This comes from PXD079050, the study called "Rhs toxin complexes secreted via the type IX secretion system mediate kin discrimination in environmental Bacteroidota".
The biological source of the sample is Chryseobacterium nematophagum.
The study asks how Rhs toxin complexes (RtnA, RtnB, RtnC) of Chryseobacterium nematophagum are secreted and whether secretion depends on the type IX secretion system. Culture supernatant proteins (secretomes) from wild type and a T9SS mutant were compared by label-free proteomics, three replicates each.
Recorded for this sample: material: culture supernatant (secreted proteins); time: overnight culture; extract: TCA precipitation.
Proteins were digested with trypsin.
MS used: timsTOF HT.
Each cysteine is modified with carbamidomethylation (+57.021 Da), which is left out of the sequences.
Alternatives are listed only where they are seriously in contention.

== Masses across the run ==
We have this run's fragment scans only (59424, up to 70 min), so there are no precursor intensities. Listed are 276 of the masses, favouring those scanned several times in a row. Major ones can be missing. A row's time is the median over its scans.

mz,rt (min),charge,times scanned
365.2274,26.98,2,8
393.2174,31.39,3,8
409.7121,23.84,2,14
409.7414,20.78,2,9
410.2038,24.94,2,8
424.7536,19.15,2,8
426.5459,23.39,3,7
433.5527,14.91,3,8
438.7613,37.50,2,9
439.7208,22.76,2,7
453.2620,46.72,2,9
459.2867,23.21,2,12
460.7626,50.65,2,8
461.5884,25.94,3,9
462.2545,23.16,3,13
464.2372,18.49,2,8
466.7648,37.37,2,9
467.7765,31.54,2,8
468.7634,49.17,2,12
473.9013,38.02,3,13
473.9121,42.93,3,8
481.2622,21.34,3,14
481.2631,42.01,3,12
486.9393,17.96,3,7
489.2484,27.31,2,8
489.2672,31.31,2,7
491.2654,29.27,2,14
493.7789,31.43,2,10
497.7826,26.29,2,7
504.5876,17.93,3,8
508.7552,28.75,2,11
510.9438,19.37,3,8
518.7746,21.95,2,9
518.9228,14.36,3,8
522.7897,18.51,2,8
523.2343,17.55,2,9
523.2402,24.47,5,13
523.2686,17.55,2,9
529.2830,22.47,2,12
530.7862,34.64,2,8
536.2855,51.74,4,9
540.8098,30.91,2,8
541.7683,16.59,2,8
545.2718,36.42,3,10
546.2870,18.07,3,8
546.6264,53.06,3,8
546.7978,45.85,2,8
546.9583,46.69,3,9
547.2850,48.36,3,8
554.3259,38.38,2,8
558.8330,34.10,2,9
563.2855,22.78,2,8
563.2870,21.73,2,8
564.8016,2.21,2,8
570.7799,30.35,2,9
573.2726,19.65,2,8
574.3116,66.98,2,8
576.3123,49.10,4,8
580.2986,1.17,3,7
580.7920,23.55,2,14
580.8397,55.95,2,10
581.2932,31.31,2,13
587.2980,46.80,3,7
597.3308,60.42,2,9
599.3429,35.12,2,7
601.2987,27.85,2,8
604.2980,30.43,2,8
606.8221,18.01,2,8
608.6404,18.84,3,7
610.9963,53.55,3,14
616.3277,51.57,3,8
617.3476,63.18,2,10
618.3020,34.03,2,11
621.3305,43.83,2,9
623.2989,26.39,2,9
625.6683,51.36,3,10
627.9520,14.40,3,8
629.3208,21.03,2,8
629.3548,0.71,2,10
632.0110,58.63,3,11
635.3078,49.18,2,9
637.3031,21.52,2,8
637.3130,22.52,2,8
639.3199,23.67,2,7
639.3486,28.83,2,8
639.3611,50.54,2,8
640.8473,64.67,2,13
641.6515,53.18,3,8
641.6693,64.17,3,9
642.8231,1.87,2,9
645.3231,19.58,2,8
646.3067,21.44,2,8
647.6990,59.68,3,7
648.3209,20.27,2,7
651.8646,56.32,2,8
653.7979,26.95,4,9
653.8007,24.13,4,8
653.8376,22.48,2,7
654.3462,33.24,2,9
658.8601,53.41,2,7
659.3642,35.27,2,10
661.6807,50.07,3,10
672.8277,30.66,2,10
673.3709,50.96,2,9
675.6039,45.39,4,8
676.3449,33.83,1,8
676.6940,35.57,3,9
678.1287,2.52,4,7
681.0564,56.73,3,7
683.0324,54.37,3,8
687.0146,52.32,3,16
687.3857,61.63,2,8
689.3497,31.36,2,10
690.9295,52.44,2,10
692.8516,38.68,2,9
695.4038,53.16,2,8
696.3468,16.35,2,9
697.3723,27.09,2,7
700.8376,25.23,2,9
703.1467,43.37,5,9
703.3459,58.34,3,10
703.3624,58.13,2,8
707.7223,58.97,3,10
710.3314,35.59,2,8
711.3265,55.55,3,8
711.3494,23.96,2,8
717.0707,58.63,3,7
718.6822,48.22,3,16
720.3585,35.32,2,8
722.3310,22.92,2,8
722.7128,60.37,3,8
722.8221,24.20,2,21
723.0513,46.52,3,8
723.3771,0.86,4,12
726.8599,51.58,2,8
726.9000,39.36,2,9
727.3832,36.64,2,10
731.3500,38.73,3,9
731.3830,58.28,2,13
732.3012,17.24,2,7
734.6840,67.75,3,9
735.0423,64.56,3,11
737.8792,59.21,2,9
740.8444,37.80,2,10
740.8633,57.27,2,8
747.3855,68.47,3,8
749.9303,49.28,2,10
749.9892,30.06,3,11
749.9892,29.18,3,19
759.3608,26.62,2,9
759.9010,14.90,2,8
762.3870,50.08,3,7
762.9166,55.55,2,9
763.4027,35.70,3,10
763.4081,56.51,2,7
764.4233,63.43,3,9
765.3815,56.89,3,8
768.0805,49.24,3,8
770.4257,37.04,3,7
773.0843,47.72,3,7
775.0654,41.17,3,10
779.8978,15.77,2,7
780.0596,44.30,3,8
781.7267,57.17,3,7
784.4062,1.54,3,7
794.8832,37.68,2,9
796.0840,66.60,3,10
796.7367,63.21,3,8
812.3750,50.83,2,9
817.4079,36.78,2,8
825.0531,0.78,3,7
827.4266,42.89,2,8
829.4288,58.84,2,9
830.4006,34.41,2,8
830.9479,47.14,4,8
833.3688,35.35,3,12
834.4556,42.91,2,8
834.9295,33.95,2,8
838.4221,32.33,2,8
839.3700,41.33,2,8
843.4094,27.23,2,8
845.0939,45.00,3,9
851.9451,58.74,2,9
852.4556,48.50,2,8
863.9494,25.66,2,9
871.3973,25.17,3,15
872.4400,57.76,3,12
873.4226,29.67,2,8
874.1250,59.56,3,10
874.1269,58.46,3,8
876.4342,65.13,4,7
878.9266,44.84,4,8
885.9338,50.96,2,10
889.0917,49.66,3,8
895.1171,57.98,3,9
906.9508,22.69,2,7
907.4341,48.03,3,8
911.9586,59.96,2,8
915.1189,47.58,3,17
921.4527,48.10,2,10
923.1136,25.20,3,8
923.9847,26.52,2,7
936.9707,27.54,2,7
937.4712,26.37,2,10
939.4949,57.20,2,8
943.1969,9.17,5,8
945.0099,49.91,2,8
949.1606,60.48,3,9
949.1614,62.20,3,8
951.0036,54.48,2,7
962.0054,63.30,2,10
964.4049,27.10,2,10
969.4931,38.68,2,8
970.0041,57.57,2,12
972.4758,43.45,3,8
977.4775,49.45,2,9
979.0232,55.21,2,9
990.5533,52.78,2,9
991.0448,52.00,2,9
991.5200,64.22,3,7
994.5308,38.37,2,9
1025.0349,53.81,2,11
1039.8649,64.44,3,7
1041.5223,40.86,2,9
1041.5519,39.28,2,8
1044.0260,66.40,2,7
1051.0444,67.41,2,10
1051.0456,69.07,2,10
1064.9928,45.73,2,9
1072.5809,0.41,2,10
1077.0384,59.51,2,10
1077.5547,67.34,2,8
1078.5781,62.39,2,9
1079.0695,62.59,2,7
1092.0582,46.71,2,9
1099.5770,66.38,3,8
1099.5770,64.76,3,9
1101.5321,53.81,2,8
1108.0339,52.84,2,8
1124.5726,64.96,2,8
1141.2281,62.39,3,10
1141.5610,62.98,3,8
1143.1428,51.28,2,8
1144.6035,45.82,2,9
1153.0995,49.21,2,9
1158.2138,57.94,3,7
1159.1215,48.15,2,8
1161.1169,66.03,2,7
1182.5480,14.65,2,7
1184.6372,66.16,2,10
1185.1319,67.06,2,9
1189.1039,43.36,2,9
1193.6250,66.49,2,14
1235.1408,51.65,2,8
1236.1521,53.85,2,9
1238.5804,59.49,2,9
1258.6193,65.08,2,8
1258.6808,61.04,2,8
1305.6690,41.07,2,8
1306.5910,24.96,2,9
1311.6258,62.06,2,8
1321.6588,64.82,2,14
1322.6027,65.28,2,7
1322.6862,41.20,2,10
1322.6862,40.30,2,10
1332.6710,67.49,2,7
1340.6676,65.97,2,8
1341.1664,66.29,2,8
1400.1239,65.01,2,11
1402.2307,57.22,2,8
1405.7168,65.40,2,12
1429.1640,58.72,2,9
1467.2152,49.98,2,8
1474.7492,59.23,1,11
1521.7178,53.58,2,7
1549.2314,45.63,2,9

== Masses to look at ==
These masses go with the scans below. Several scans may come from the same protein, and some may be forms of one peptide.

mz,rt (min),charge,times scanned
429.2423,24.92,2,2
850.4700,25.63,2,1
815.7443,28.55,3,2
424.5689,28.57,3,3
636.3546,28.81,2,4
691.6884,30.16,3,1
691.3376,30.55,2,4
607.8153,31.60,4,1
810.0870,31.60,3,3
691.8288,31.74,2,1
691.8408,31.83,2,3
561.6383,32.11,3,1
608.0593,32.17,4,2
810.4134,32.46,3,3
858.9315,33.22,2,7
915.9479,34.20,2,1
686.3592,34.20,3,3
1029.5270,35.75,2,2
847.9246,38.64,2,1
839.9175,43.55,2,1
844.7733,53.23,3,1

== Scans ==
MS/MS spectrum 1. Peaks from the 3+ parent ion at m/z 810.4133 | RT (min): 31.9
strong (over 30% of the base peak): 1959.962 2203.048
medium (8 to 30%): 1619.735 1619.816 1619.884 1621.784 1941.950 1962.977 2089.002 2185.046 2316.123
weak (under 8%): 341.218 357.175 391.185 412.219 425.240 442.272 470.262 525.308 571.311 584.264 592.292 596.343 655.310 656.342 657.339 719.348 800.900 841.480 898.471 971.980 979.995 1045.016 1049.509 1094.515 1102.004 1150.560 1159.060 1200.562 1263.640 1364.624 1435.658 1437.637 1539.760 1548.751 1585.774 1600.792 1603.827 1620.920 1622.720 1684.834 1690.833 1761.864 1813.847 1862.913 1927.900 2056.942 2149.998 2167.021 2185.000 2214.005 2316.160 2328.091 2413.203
Suggested sequence: IINEPTAAALAYGMDKNHKDQ[Deamidated]K
Assignment confidence: 95%
From: Chaperone protein DnaK (dnaK, A0A3M7LBM4)
Explained peaks: b3 (341.218) | internal INE (357.175) | y3 (391.185) | internal PTAAA (412.219) | b4 (470.262) | y5 (656.342) | y7 (898.471) | y18-NH3++ (971.980) | y19++ (1045.016) | y11 (1364.624) | y12 (1435.658) | y13 (1548.751) | y14 (1619.816) | y15 (1690.833) | y16 (1761.864) | y17 (1862.913) | y18-H2O (1941.950) | y18 (1959.962) | y19 (2089.002) | y20-H2O (2185.046) | y20 (2203.048) | y21 (2316.123)

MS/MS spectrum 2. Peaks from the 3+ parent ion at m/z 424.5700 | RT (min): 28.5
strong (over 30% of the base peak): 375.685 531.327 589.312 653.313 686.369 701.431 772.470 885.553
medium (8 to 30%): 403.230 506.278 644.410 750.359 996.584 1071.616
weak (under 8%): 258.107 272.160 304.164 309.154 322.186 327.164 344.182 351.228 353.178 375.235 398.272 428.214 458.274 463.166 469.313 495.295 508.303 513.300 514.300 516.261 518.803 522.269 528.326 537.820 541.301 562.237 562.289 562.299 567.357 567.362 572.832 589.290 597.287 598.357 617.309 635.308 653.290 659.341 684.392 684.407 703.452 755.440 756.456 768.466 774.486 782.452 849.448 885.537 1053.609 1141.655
Suggested sequence: EAGEIAGLKVER
Assignment confidence: 99%
From: Chaperone protein DnaK (dnaK, A0A3M7LBM4)
Explained peaks: b3 (258.107) | y2 (304.164) | y3 (403.230) | y4-NH3 (514.300) | y4 (531.327) | y5 (644.410) | y6-NH3 (684.407) | y6 (701.431) | y7-NH3 (755.440) | y7 (772.470) | y8 (885.553) | y9-H2O (996.584) | y10-H2O (1053.609) | y10 (1071.616)

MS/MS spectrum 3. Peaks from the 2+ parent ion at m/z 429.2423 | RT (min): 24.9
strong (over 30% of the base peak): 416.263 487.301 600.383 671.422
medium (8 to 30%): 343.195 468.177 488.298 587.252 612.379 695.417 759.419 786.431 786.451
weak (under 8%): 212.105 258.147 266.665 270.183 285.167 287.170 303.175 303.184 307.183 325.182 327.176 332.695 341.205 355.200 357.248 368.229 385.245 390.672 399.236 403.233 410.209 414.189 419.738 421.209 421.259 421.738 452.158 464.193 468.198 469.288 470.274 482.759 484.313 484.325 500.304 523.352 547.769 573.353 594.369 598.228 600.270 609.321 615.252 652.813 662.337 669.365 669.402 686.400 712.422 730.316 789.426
Suggested sequence: ADAIALQR
Assignment confidence: 90%
From: Chaperone protein DnaK (dnaK, A0A3M7LBM4)
Explained peaks: y2-H2O (285.167) | y2 (303.175) | y3-NH3 (399.236) | y3 (416.263) | y4-H2O (469.288) | y4-NH3 (470.274) | y4 (487.301) | y5 (600.383) | y6 (671.422) | y7 (786.451)

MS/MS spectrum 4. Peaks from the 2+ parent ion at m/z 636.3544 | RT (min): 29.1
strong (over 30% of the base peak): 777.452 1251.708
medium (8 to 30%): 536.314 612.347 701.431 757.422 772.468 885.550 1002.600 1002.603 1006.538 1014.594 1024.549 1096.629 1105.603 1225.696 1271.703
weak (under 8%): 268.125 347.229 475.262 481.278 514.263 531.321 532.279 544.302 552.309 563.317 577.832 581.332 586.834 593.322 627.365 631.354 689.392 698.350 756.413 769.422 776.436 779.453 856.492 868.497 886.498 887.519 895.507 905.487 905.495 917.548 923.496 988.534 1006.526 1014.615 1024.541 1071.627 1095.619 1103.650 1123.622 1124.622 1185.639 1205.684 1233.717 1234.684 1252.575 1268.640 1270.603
The same neutral mass as scan 2, at another charge. Recurring here: scan 2's y4, y6, y7, y8 and y10.
Suggested sequence: EAGEIAGLKVER
Assignment confidence: 99%
From: Chaperone protein DnaK (dnaK, A0A3M7LBM4)
Explained peaks: y4 (531.321) | y10++ (536.314) | y11-NH3++ (563.317) | y6 (701.431) | y7 (772.468) | y8 (885.550) | y9 (1014.594) | y10 (1071.627) | parent (1271.703)

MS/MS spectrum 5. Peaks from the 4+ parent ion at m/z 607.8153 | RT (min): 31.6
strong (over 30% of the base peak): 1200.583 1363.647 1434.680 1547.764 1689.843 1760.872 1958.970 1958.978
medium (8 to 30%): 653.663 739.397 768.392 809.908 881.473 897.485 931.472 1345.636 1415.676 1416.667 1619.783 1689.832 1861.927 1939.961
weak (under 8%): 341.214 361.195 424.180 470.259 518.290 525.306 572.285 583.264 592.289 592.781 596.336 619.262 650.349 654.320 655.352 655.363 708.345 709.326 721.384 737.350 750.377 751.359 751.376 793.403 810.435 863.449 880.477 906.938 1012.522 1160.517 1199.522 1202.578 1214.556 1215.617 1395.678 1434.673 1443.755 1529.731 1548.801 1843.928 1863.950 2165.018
Against scan 1, the neutral mass is about 0.99 Da lighter. Recurring here: that scan's b3 and b4. Shifted by that mass: that scan's y5 to 655.352, y7 to 897.485, y11 to 1363.647, y12 to 1434.680, y13 to 1547.764.
Suggested sequence: IINEPTAAALAYGMDKNHKDQK
Assignment confidence: 99%
From: Chaperone protein DnaK (dnaK, A0A3M7LBM4)
Explained peaks: b3 (341.214) | b4 (470.259) | y4 (518.290) | internal PTAAAL (525.306) | y9++ (572.285) | y10-NH3++ (592.289) | b6-H2O (650.349) | y18+++ (653.663) | y5 (655.352) | y12-NH3++ (709.326) | b7-H2O (721.384) | b7 (739.397) | y6-H2O (751.376) | b8-NH3 (793.403) | y14++ (809.908) | b8 (810.435) | b9-H2O (863.449) | y7-NH3 (880.477) | b9 (881.473) | y7 (897.485) | y17++ (931.472) | y8 (1012.522) | y10 (1200.583) | y11-H2O (1345.636) | y11 (1363.647) | y12-H2O (1416.667) | y12 (1434.680) | y13-H2O (1529.731) | y13 (1547.764) | y15 (1689.843) | y16 (1760.872) | y17-H2O (1843.928) | y17 (1861.927) | y18 (1958.978)

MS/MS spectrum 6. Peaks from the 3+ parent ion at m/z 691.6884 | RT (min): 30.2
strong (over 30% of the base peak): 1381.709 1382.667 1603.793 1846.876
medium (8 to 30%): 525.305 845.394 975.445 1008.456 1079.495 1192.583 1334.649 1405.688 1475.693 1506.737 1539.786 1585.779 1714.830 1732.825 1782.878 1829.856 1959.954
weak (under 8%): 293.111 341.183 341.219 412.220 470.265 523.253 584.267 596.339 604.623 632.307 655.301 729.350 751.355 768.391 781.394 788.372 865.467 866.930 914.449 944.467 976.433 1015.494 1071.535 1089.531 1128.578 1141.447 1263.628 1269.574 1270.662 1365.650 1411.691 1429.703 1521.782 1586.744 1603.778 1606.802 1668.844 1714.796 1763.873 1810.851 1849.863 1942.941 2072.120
Compared with scan 5, this peptide measures about 355.19 Da lighter. Shared peaks include scan 5's b3 and b4. Shifted by that mass, divided by the ion's charge: that scan's y10 to 845.394 (y7 here), y11 to 1008.456 (y8 here), y12 to 1079.495 (y9 here), y13 to 1192.583 (y10 here), y14++ to 632.307 (y11++ here).
Suggested sequence: IINEPTAAALAYGM[Oxidation]DKNHK
Assignment confidence: 99%
From: Chaperone protein DnaK (dnaK, A0A3M7LBM4)
Explained peaks: internal PTAA (341.183) | b3 (341.219) | internal PTAAA (412.220) | b4 (470.265) | internal PTAAAL (525.305) | y11++ (632.307) | y7-CH4SO (781.394) | y6 (788.372) | y7 (845.394) | y16++ (866.930) | y8 (1008.456) | y9-CH4SO (1015.494) | y9 (1079.495) | y10-CH4SO (1128.578) | y10 (1192.583) | y11 (1263.628) | y12-CH4SO (1270.662) | y12 (1334.649) | y13 (1405.688) | y14 (1506.737) | y15-CH4SO (1539.786) | y15-H2O (1585.779) | y15-NH3 (1586.744) | y15 (1603.793) | y16-CH4SO (1668.844) | y16-H2O (1714.830) | y16 (1732.825) | y17-CH4SO (1782.878) | y17-NH3 (1829.856) | y17 (1846.876) | y18-NH3 (1942.941) | y18 (1959.954)

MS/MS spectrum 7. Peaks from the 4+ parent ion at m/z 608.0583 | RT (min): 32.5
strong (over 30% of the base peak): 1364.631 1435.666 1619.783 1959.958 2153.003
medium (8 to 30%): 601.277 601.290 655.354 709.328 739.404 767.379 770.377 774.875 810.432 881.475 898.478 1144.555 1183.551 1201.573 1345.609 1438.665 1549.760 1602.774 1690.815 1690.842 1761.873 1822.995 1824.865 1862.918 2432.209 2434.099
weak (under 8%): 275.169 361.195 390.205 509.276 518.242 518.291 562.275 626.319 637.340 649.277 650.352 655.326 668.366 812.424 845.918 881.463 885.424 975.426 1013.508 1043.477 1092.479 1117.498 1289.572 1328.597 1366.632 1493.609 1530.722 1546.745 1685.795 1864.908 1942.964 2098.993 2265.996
Same neutral mass as scan 1, in a different charge state. A modification may sit on another residue here, which would move the fragments between the two sites. The peaks in common include scan 1's y7, y11, y12, y14, y15, y16, y17 and y18.
Suggested sequence: IINEPTAAALAYGMDKN[Deamidated]HKDQK
Assignment confidence: 99%
From: Chaperone protein DnaK (dnaK, A0A3M7LBM4)
Explained peaks: y2 (275.169) | y3 (390.205) | y4 (518.291) | y10++ (601.290) | y5-H2O (637.340) | b6-H2O (650.352) | y5 (655.354) | b6 (668.366) | y12-H2O++ (709.328) | b7 (739.404) | y6 (770.377) | y13++ (774.875) | b8 (810.432) | y15++ (845.918) | y7-NH3 (881.463) | b9 (881.475) | y7 (898.478) | y8 (1013.508) | y9 (1144.555) | y10-H2O (1183.551) | y10 (1201.573) | y11 (1364.631) | y12 (1435.666) | y13-H2O (1530.722) | y14-NH3 (1602.774) | y14 (1619.783) | y15 (1690.815) | y16 (1761.873) | y17 (1862.918) | y18-NH3 (1942.964) | y18 (1959.958)

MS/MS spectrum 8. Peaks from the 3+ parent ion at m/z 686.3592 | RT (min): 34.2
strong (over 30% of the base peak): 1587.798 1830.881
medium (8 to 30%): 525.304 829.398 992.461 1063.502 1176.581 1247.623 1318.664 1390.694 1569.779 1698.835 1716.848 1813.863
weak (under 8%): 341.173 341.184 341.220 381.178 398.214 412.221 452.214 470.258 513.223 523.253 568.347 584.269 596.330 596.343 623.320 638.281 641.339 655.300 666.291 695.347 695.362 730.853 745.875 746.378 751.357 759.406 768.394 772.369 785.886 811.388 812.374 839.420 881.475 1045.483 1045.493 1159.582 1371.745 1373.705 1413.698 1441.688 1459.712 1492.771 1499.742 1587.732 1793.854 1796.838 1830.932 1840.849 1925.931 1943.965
Relative to scan 6, this peptide measures about 15.99 Da lighter. Shared peaks include that scan's b3 and b4. Moved by the same mass: that scan's y6 to 772.369, y7 to 829.398, y8 to 992.461, y9 to 1063.502, y10 to 1176.581.
Suggested sequence: IINEPTAAALAYGMDKNHK
Assignment confidence: 99%
From: Chaperone protein DnaK (dnaK, A0A3M7LBM4)
Explained peaks: internal PTAA (341.184) | b3 (341.220) | y3 (398.214) | internal PTAAA (412.221) | b4 (470.258) | y9-H2O++ (523.253) | internal PTAAAL (525.304) | y5-H2O (623.320) | y5 (641.339) | y13++ (695.347) | y14++ (745.875) | y14++ M+1 (746.378) | y6 (772.369) | y15-NH3++ (785.886) | y7-H2O (811.388) | y7-NH3 (812.374) | y7 (829.398) | b9 (881.475) | y8 (992.461) | y9-H2O (1045.493) | y9 (1063.502) | y10 (1176.581) | y11 (1247.623) | y12 (1318.664) | y15-H2O (1569.779) | y15 (1587.798) | y16-H2O (1698.835) | y16 (1716.848) | y17-NH3 (1813.863) | y17 (1830.881) | y18-H2O (1925.931) | y18 (1943.965)

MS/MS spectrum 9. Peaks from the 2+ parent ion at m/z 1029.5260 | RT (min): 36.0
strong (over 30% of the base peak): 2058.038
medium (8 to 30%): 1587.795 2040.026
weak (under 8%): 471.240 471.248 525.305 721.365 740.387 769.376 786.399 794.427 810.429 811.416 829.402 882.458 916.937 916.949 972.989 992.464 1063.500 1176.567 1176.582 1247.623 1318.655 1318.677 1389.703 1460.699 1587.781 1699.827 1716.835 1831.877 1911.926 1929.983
Relative to scan 8, this peptide measures about 0.98 Da heavier. Recurring here: that scan's y7, y8, y9, y10, y11, y12, y15 and y16. Moved by the same mass: scan 8's b4 to 471.248, b9 to 882.458, y17 to 1831.877.
Suggested sequence: IIN[Deamidated]EPTAAALAYGMDKNHK
Assignment confidence: 98%
From: Chaperone protein DnaK (dnaK, A0A3M7LBM4)
Explained peaks: b4 (471.248) | internal PTAAAL (525.305) | b7 (740.387) | b8 (811.416) | y7 (829.402) | b9 (882.458) | y18++ (972.989) | y8 (992.464) | y9 (1063.500) | y10 (1176.582) | y11 (1247.623) | y12 (1318.655) | y13 (1389.703) | y15 (1587.795) | y16-NH3 (1699.827) | y16 (1716.835) | y17 (1831.877) | b18 (1911.926) | parent (2058.038)

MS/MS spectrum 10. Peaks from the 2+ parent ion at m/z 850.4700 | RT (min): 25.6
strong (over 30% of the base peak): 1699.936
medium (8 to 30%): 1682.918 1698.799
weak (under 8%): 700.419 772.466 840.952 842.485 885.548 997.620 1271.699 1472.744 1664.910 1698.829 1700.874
Suggested sequence: QATKEAGEIAGLKVER
Assignment confidence: 60%
Close rivals: something else (40%)
From: Chaperone protein DnaK (dnaK, A0A3M7LBM4), if the peptide is right
Explained peaks: y7 (772.466) | y8 (885.548) | y12 (1271.699) | parent (1699.936)

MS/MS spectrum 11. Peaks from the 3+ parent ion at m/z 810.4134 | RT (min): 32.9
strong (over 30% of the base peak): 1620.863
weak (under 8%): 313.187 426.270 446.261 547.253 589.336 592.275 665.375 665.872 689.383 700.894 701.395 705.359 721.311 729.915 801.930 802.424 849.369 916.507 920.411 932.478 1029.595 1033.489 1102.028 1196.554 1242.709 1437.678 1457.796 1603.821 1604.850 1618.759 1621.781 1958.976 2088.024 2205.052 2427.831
Suggested sequence: IIN[Deamidated]EPTAAALAYGMDKNHKDQK
Assignment confidence: 50%
Close rivals: something else (50%)
From: Chaperone protein DnaK (dnaK, A0A3M7LBM4), if the peptide is right
Explained peaks: y10-NH3++ (592.275) | y20++ (1102.028) | y18 (1958.976) | y19 (2088.024)

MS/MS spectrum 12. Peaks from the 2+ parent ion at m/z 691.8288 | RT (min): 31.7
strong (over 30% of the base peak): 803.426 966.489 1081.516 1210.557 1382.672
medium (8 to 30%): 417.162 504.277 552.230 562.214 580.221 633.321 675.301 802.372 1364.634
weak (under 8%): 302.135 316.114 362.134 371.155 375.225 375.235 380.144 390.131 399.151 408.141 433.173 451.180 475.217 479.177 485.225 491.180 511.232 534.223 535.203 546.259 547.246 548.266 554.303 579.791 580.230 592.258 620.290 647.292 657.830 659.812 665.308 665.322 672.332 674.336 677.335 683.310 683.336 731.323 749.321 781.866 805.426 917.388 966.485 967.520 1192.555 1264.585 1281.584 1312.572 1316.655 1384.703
Suggested sequence: TAEDYLGQ[Deamidated]EVTR
Assignment confidence: 99%
From: Chaperone protein DnaK (dnaK, A0A3M7LBM4)
Explained peaks: b3 (302.135) | internal AED (316.114) | y3 (375.235) | internal EDY-H2O (390.131) | b4-H2O (399.151) | internal EDY (408.141) | b4 (417.162) | internal AEDY (479.177) | y4 (504.277) | a5 (552.230) | b5-H2O (562.214) | b5 (580.221) | y5 (633.321) | y6-H2O (672.332) | b6-H2O (675.301) | parent-NH3++ (683.310) | y7 (803.426) | y8 (966.489) | y9 (1081.516) | y10-H2O (1192.555) | y10 (1210.557) | y11 (1281.584)

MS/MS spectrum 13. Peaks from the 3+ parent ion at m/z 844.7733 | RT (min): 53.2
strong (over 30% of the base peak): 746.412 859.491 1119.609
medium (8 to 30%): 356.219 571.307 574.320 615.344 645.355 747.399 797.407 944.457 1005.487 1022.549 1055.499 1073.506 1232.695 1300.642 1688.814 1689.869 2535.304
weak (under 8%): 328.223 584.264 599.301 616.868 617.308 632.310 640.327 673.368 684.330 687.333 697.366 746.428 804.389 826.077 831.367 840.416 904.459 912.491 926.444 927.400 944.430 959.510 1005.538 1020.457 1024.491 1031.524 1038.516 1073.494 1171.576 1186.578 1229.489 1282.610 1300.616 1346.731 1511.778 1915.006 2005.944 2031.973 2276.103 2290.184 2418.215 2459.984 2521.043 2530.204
Suggested sequence: IELSSSPQ[Deamidated]TEINLPYITATATGPK
Assignment confidence: 95%
From: Chaperone protein DnaK (dnaK, A0A3M7LBM4)
Explained peaks: a3 (328.223) | b3 (356.219) | y6 (574.320) | b6-H2O (599.301) | b6 (617.308) | y7 (645.355) | y8 (746.412) | y9 (859.491) | b9-H2O (926.444) | b9 (944.457) | y10-NH3 (1005.538) | y10 (1022.549) | b10-H2O (1055.499) | b10 (1073.494) | y11 (1119.609) | b11 (1186.578) | y12 (1232.695) | b12-H2O (1282.610) | b12 (1300.616) | y13 (1346.731) | y22 (2290.184)

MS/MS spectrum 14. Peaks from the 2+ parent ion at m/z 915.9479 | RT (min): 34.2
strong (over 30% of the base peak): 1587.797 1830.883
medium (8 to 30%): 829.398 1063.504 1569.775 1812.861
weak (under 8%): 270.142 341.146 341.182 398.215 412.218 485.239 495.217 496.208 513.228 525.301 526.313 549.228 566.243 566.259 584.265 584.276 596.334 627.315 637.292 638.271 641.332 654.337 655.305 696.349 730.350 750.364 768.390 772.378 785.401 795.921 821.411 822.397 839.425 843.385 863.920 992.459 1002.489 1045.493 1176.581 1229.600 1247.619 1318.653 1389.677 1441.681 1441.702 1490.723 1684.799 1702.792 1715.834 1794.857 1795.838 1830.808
Relative to scan 8, the neutral mass is about 226.17 Da lighter. Shared peaks include scan 8's y6, y7, y8, y9, y10, y11, y12 and y15. Moved by the same mass: scan 8's b9 to 655.305 (b7 here).
Suggested sequence: NEPTAAALAYGMDKNHK
Assignment confidence: 99%
From: Chaperone protein DnaK (dnaK, A0A3M7LBM4)
Explained peaks: b3 (341.146) | internal PTAA (341.182) | y3 (398.215) | internal PTAAA (412.218) | b5-H2O (495.217) | b5-NH3 (496.208) | b5 (513.228) | internal PTAAAL (525.301) | y4 (526.313) | b6-H2O (566.259) | b6 (584.265) | b7-H2O (637.292) | b7-NH3 (638.271) | y5 (641.332) | b7 (655.305) | b8 (768.390) | y6 (772.378) | y15-H2O++ (785.401) | b9-H2O (821.411) | b9-NH3 (822.397) | y7 (829.398) | b9 (839.425) | y8 (992.459) | b10 (1002.489) | y9-H2O (1045.493) | y9 (1063.504) | y10 (1176.581) | y11-H2O (1229.600) | y11 (1247.619) | y12 (1318.653) | y13 (1389.677) | y14 (1490.723) | y15-H2O (1569.775) | y15 (1587.797) | b16 (1684.799) | parent (1830.883)

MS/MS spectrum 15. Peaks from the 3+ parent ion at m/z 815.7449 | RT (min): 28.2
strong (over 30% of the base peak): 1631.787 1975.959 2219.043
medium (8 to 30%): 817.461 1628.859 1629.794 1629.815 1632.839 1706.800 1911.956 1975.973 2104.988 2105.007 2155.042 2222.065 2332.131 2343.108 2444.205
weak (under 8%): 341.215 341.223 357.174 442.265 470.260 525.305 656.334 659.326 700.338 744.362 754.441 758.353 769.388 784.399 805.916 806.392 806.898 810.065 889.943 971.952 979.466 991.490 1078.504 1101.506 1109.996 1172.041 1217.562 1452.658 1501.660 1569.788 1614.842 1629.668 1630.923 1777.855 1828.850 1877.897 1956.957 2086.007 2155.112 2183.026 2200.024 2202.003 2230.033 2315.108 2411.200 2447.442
Relative to scan 1, the neutral mass is about 15.99 Da heavier. Recurring here: scan 1's b3, b4 and y5. Shifted by that mass: that scan's y15 to 1706.800, y16 to 1777.855, y18 to 1975.959, y19 to 2104.988, y20 to 2219.043.
Suggested sequence: IINEPTAAALAYGM[Oxidation]DKNHKDQ[Deamidated]K
Assignment confidence: 50%
Close rivals: something else (50%)
From: Chaperone protein DnaK (dnaK, A0A3M7LBM4), if the peptide is right
Explained peaks: b3 (341.215) | internal INE (357.174) | a4 (442.265) | b4 (470.260) | internal PTAAAL (525.305) | y5 (656.334) | parent-NH3+++ (810.065) | y18-H2O++ (979.466) | y20-NH3++ (1101.506) | y10 (1217.562) | y15 (1706.800) | y16 (1777.855) | y18-CH4SO (1911.956) | y18 (1975.959) | y19 (2104.988) | y20-CH4SO (2155.042) | y20-NH3 (2202.003) | y20 (2219.043) | y21-NH3 (2315.108) | y21 (2332.131)

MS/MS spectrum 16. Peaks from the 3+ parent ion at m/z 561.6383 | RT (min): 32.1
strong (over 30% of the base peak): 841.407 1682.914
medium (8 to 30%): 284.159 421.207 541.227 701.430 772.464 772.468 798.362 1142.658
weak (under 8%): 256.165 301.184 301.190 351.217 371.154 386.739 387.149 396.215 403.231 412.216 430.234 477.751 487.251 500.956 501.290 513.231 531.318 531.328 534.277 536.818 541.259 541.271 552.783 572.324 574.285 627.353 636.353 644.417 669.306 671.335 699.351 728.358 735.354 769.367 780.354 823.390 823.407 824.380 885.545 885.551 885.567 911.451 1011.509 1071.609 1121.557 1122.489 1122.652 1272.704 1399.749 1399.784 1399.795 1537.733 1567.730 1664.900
Relative to scan 4, the neutral mass is about 411.20 Da heavier. Shared peaks include that scan's y4, y6, y7, y8 and y10.
Suggested sequence: [Gln->pyro-Glu]-QATKEAGEIAGLKVER
Assignment confidence: 99%
From: Chaperone protein DnaK (dnaK, A0A3M7LBM4)
Explained peaks: internal ATK (301.190) | y6++ (351.217) | y7++ (386.739) | internal EAGE (387.149) | y3 (403.231) | b4 (412.216) | internal ATKE (430.234) | y4 (531.328) | b5 (541.259) | y12-H2O++ (627.353) | y12++ (636.353) | y5 (644.417) | y6 (701.430) | y7 (772.468) | b8-H2O (780.354) | b8 (798.362) | y8 (885.551) | b9 (911.451) | y10 (1071.609) | y11 (1142.658) | y13 (1399.795) | parent (1682.914)

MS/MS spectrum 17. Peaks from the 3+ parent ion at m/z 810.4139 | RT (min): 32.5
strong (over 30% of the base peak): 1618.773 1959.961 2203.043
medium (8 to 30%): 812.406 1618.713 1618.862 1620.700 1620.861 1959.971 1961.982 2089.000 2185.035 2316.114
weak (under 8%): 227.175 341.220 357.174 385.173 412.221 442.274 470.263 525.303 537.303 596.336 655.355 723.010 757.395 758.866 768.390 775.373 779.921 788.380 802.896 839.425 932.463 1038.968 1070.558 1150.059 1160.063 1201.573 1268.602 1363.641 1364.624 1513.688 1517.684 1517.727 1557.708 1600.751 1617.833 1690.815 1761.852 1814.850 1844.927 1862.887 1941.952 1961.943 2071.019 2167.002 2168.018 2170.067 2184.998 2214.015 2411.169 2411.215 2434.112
Same precursor as scan 1. A modification may sit on another residue here, which would move the fragments between the two sites. Recurring here: that scan's y11, y15, y16, y17, y18, y19, y20 and y21.
Suggested sequence: IINEPTAAALAYGMDKN[Deamidated]HKDQK
Assignment confidence: 75%
Close rivals: IINEPTAAALAYGMDKNHKDQ[Deamidated]K (5%); something else (20%)
The fragments leave the site open.
From: Chaperone protein DnaK (dnaK, A0A3M7LBM4), if the peptide is right
Explained peaks (best match): b2 (227.175) | b3 (341.220) | internal INE (357.174) | internal PTAAA (412.221) | b4 (470.263) | internal PTAAAL (525.303) | y5 (655.355) | y21-NH3++ (1150.059) | y10 (1201.573) | y11 (1364.624) | y15 (1690.815) | y16 (1761.852) | y17-H2O (1844.927) | y17 (1862.887) | y18-H2O (1941.952) | y18 (1959.961) | y19-H2O (2071.019) | y19 (2089.000) | y20-H2O (2185.035) | y20 (2203.043) | y21 (2316.114)

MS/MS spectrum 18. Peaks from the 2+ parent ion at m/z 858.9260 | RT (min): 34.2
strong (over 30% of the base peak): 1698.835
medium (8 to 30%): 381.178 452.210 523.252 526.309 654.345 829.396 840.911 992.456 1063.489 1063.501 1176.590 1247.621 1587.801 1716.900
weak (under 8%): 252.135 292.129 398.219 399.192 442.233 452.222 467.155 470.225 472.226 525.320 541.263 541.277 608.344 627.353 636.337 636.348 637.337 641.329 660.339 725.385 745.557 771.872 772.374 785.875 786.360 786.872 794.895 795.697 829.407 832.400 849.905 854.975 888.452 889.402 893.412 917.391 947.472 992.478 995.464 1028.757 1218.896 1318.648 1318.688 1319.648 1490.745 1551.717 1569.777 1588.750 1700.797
Compared with scan 14, this peptide measures about 114.04 Da lighter. The peaks in common include scan 14's y7, y8, y9, y10, y11, y12, y14 and y15. Moved by the same mass: scan 14's b5 to 399.192 (b4 here), b6 to 470.225 (b5 here), b7 to 541.263 (b6 here), b8 to 654.345 (b7 here), b9 to 725.385 (b8 here).
Suggested sequence: EPTAAALAYGMDKNHK
Assignment confidence: 99%
From: Chaperone protein DnaK (dnaK, A0A3M7LBM4)
Explained peaks: internal AYG (292.129) | b4-H2O (381.178) | y3 (398.219) | b4 (399.192) | a5 (442.233) | b5-H2O (452.210) | b5 (470.225) | b6-H2O (523.252) | y4 (526.309) | b6 (541.263) | b7-H2O (636.337) | y5 (641.329) | b7 (654.345) | b8 (725.385) | y6 (772.374) | b15++ (785.875) | y7 (829.396) | parent-H2O++ (849.905) | b9 (888.452) | y8 (992.456) | y9 (1063.501) | y10 (1176.590) | y11 (1247.621) | y12 (1318.648) | b13 (1319.648) | y14 (1490.745) | y15-H2O (1569.777) | y15 (1587.801)

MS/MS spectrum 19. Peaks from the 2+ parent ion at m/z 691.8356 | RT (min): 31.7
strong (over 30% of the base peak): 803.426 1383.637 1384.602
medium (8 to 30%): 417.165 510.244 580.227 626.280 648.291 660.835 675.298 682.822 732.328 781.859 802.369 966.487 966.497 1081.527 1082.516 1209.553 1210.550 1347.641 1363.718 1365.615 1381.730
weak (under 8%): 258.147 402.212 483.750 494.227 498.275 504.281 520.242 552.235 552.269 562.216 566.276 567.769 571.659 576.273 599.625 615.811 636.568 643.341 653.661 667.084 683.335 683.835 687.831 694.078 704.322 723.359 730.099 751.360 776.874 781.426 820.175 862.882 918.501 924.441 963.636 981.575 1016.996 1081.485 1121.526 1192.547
Suggested sequence: TAEDYLGQ[Deamidated]EVTR
Assignment confidence: 45%
Close rivals: something else (55%)
From: Chaperone protein DnaK (dnaK, A0A3M7LBM4), if the peptide is right
Explained peaks: y7++ (402.212) | b4 (417.165) | y8++ (483.750) | y4 (504.281) | a5 (552.235) | b5-H2O (562.216) | b5 (580.227) | b6-H2O (675.298) | parent-H2O++ (682.822) | b7-H2O (732.328) | y7 (803.426) | y8 (966.487) | y9 (1081.527) | y10-H2O (1192.547) | y10 (1210.550)

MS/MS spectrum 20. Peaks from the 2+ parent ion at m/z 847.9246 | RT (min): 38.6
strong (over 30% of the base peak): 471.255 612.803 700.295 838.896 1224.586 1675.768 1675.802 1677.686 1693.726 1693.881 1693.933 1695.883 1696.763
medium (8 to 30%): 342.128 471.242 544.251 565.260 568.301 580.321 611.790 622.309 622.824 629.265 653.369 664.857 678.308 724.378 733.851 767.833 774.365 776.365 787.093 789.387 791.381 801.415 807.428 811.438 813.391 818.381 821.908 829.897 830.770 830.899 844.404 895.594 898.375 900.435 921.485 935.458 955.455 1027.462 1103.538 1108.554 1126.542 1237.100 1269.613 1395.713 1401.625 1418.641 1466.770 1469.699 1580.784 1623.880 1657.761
Relative to scan 9, this peptide measures about 363.20 Da lighter. Recurring here: scan 9's b4. Shifted by that mass: scan 9's y8 to 629.265 (y5 here), y9 to 700.295 (y6 here), y10 to 813.391 (y7 here), y12 to 955.455 (y9 here), y15 to 1224.586 (y12 here).
Suggested sequence: IIN[Deamidated]EPTAAALAYGM[Oxidation]DK
Assignment confidence: 65%
Close rivals: something else (35%)
From: Chaperone protein DnaK (dnaK, A0A3M7LBM4), if the peptide is right
Explained peaks: b4 (471.242) | y5-CH4SO (565.260) | b5 (568.301) | y12++ (612.803) | y5 (629.265) | y6 (700.295) | y15++ (791.381) | y7 (813.391) | y9 (955.455) | y12 (1224.586) | b13-NH3 (1269.613)

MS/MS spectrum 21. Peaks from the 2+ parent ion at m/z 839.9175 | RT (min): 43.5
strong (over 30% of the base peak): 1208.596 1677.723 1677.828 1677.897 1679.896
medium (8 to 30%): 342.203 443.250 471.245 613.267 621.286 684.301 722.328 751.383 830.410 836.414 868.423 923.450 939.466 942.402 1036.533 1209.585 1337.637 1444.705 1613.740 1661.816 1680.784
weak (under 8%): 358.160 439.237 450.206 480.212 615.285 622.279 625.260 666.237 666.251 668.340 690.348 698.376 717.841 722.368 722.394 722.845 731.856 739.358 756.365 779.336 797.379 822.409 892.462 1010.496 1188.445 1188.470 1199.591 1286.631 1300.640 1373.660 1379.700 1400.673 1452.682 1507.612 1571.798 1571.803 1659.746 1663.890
Compared with scan 9, the neutral mass is about 379.22 Da lighter. The peaks in common include that scan's b4. Moved by the same mass: that scan's y10 to 797.379 (y7 here), y11 to 868.423 (y8 here), y13 to 1010.496 (y10 here), y15 to 1208.596 (y12 here), y16 to 1337.637 (y13 here).
Suggested sequence: IIN[Deamidated]EPTAAALAYGMDK
Assignment confidence: 98%
From: Chaperone protein DnaK (dnaK, A0A3M7LBM4)
Explained peaks: b3 (342.203) | internal IN[Deamidated]E (358.160) | a4 (443.250) | y4 (450.206) | b4 (471.245) | y5 (613.267) | y6 (684.301) | y14-H2O++ (717.841) | b7-H2O (722.368) | y7 (797.379) | y8 (868.423) | y9 (939.466) | y10 (1010.496) | y12 (1208.596) | y13 (1337.637) | b14-NH3 (1400.673) | y14 (1452.682)

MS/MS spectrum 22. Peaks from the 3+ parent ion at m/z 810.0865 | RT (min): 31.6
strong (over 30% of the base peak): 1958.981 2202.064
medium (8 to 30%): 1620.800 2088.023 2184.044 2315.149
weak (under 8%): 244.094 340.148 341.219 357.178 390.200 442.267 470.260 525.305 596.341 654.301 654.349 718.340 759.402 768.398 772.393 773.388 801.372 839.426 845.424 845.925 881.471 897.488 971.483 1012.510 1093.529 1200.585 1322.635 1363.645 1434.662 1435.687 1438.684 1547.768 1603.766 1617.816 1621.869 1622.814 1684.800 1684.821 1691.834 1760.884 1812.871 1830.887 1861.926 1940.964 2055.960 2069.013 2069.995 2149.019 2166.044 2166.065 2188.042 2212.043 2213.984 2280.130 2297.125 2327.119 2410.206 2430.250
Same neutral mass as scan 5, in a different charge state and at about the same time. Recurring here: that scan's y7, y8, y10, y11, y13, y16, y17 and y18.
Suggested sequence: IINEPTAAALAYGMDKNHKDQK
Assignment confidence: 99%
From: Chaperone protein DnaK (dnaK, A0A3M7LBM4)
Explained peaks: internal NE (244.094) | b3 (341.219) | internal INE (357.178) | y3 (390.200) | a4 (442.267) | b4 (470.260) | internal PTAAAL (525.305) | y21+++ (772.393) | y15++ (845.424) | y15++ M+1 (845.925) | b9 (881.471) | y7 (897.488) | y18-NH3++ (971.483) | y8 (1012.510) | y10 (1200.585) | y11 (1363.645) | y13 (1547.768) | y16 (1760.884) | y17 (1861.926) | y18-H2O (1940.964) | y18 (1958.981) | y19-H2O (2069.995) | y19 (2088.023) | y20-H2O (2184.044) | y20 (2202.064) | y21-H2O (2297.125) | y21 (2315.149)

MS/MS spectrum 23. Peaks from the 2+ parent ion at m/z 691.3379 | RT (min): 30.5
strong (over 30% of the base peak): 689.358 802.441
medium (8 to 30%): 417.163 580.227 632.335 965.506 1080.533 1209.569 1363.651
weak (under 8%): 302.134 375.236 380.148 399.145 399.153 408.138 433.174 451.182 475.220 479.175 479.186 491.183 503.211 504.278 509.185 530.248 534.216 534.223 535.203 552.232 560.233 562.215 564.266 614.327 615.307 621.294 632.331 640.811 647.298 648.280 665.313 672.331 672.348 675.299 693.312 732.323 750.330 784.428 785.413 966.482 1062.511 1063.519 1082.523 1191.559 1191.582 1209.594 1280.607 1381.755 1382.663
Relative to scan 12, the neutral mass is about 0.98 Da lighter. The peaks in common include that scan's b3, b4, b5, y3 and y4. Moved by the same mass: scan 12's y5 to 632.335, y7 to 802.441, y8 to 965.506, y9 to 1080.533, y10 to 1209.569.
Suggested sequence: TAEDYLGQEVTR
Assignment confidence: 99%
From: Chaperone protein DnaK (dnaK, A0A3M7LBM4)
Explained peaks: b3 (302.134) | y3 (375.236) | b4-H2O (399.153) | internal EDY (408.138) | b4 (417.163) | internal AEDY (479.175) | y4 (504.278) | a5 (552.232) | b5-H2O (562.215) | b5 (580.227) | y5-H2O (614.327) | y5-NH3 (615.307) | y5 (632.335) | y11++ (640.811) | a6 (665.313) | y6-NH3 (672.331) | b6-H2O (675.299) | y6 (689.358) | b6 (693.312) | b7-H2O (732.323) | b7 (750.330) | y7-H2O (784.428) | y7-NH3 (785.413) | y7 (802.441) | y8 (965.506) | y9-H2O (1062.511) | y9 (1080.533) | y10-H2O (1191.559) | y10 (1209.569) | y11 (1280.607)

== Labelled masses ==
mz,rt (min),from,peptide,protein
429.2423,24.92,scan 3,ADAIALQR,dnaK
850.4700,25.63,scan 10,QATKEAGEIAGLKVER (uncertain),"dnaK, if the peptide is right"
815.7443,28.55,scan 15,IINEPTAAALAYGM[Oxidation]DKNHKDQ[Deamidated]K (uncertain),"dnaK, if the peptide is right"
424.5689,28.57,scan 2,EAGEIAGLKVER,dnaK
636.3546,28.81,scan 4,EAGEIAGLKVER,dnaK
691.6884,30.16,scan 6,IINEPTAAALAYGM[Oxidation]DKNHK,dnaK
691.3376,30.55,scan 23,TAEDYLGQEVTR,dnaK
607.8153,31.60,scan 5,IINEPTAAALAYGMDKNHKDQK,dnaK
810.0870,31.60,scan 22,IINEPTAAALAYGMDKNHKDQK,dnaK
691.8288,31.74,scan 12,TAEDYLGQ[Deamidated]EVTR,dnaK
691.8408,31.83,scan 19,TAEDYLGQ[Deamidated]EVTR (only a guess),"dnaK, if the peptide is right"
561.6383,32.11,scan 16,[Gln->pyro-Glu]-QATKEAGEIAGLKVER,dnaK
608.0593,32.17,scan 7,IINEPTAAALAYGMDKN[Deamidated]HKDQK,dnaK
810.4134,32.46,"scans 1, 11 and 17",IINEPTAAALAYGMDKNHKDQ[Deamidated]K,dnaK
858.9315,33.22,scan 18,EPTAAALAYGMDKNHK,dnaK
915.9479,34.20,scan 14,NEPTAAALAYGMDKNHK,dnaK
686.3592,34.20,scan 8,IINEPTAAALAYGMDKNHK,dnaK
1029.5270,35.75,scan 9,IIN[Deamidated]EPTAAALAYGMDKNHK,dnaK
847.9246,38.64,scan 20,IIN[Deamidated]EPTAAALAYGM[Oxidation]DK (uncertain),"dnaK, if the peptide is right"
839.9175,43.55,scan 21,IIN[Deamidated]EPTAAALAYGMDK,dnaK
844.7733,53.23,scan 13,IELSSSPQ[Deamidated]TEINLPYITATATGPK,dnaK

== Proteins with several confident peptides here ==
- Scans 1, 2, 3, 4, 5, 6, 7, 8, 9, 12, 13, 14, 16, 18, 21, 22 and 23: 10 peptides of Chaperone protein DnaK (dnaK, A0A3M7LBM4). These scans cover residues 124-135, 150-187, 248-255 and 265-288 of its 630 residues. Scans 10, 11, 15, 17, 19 and 20 may belong here too.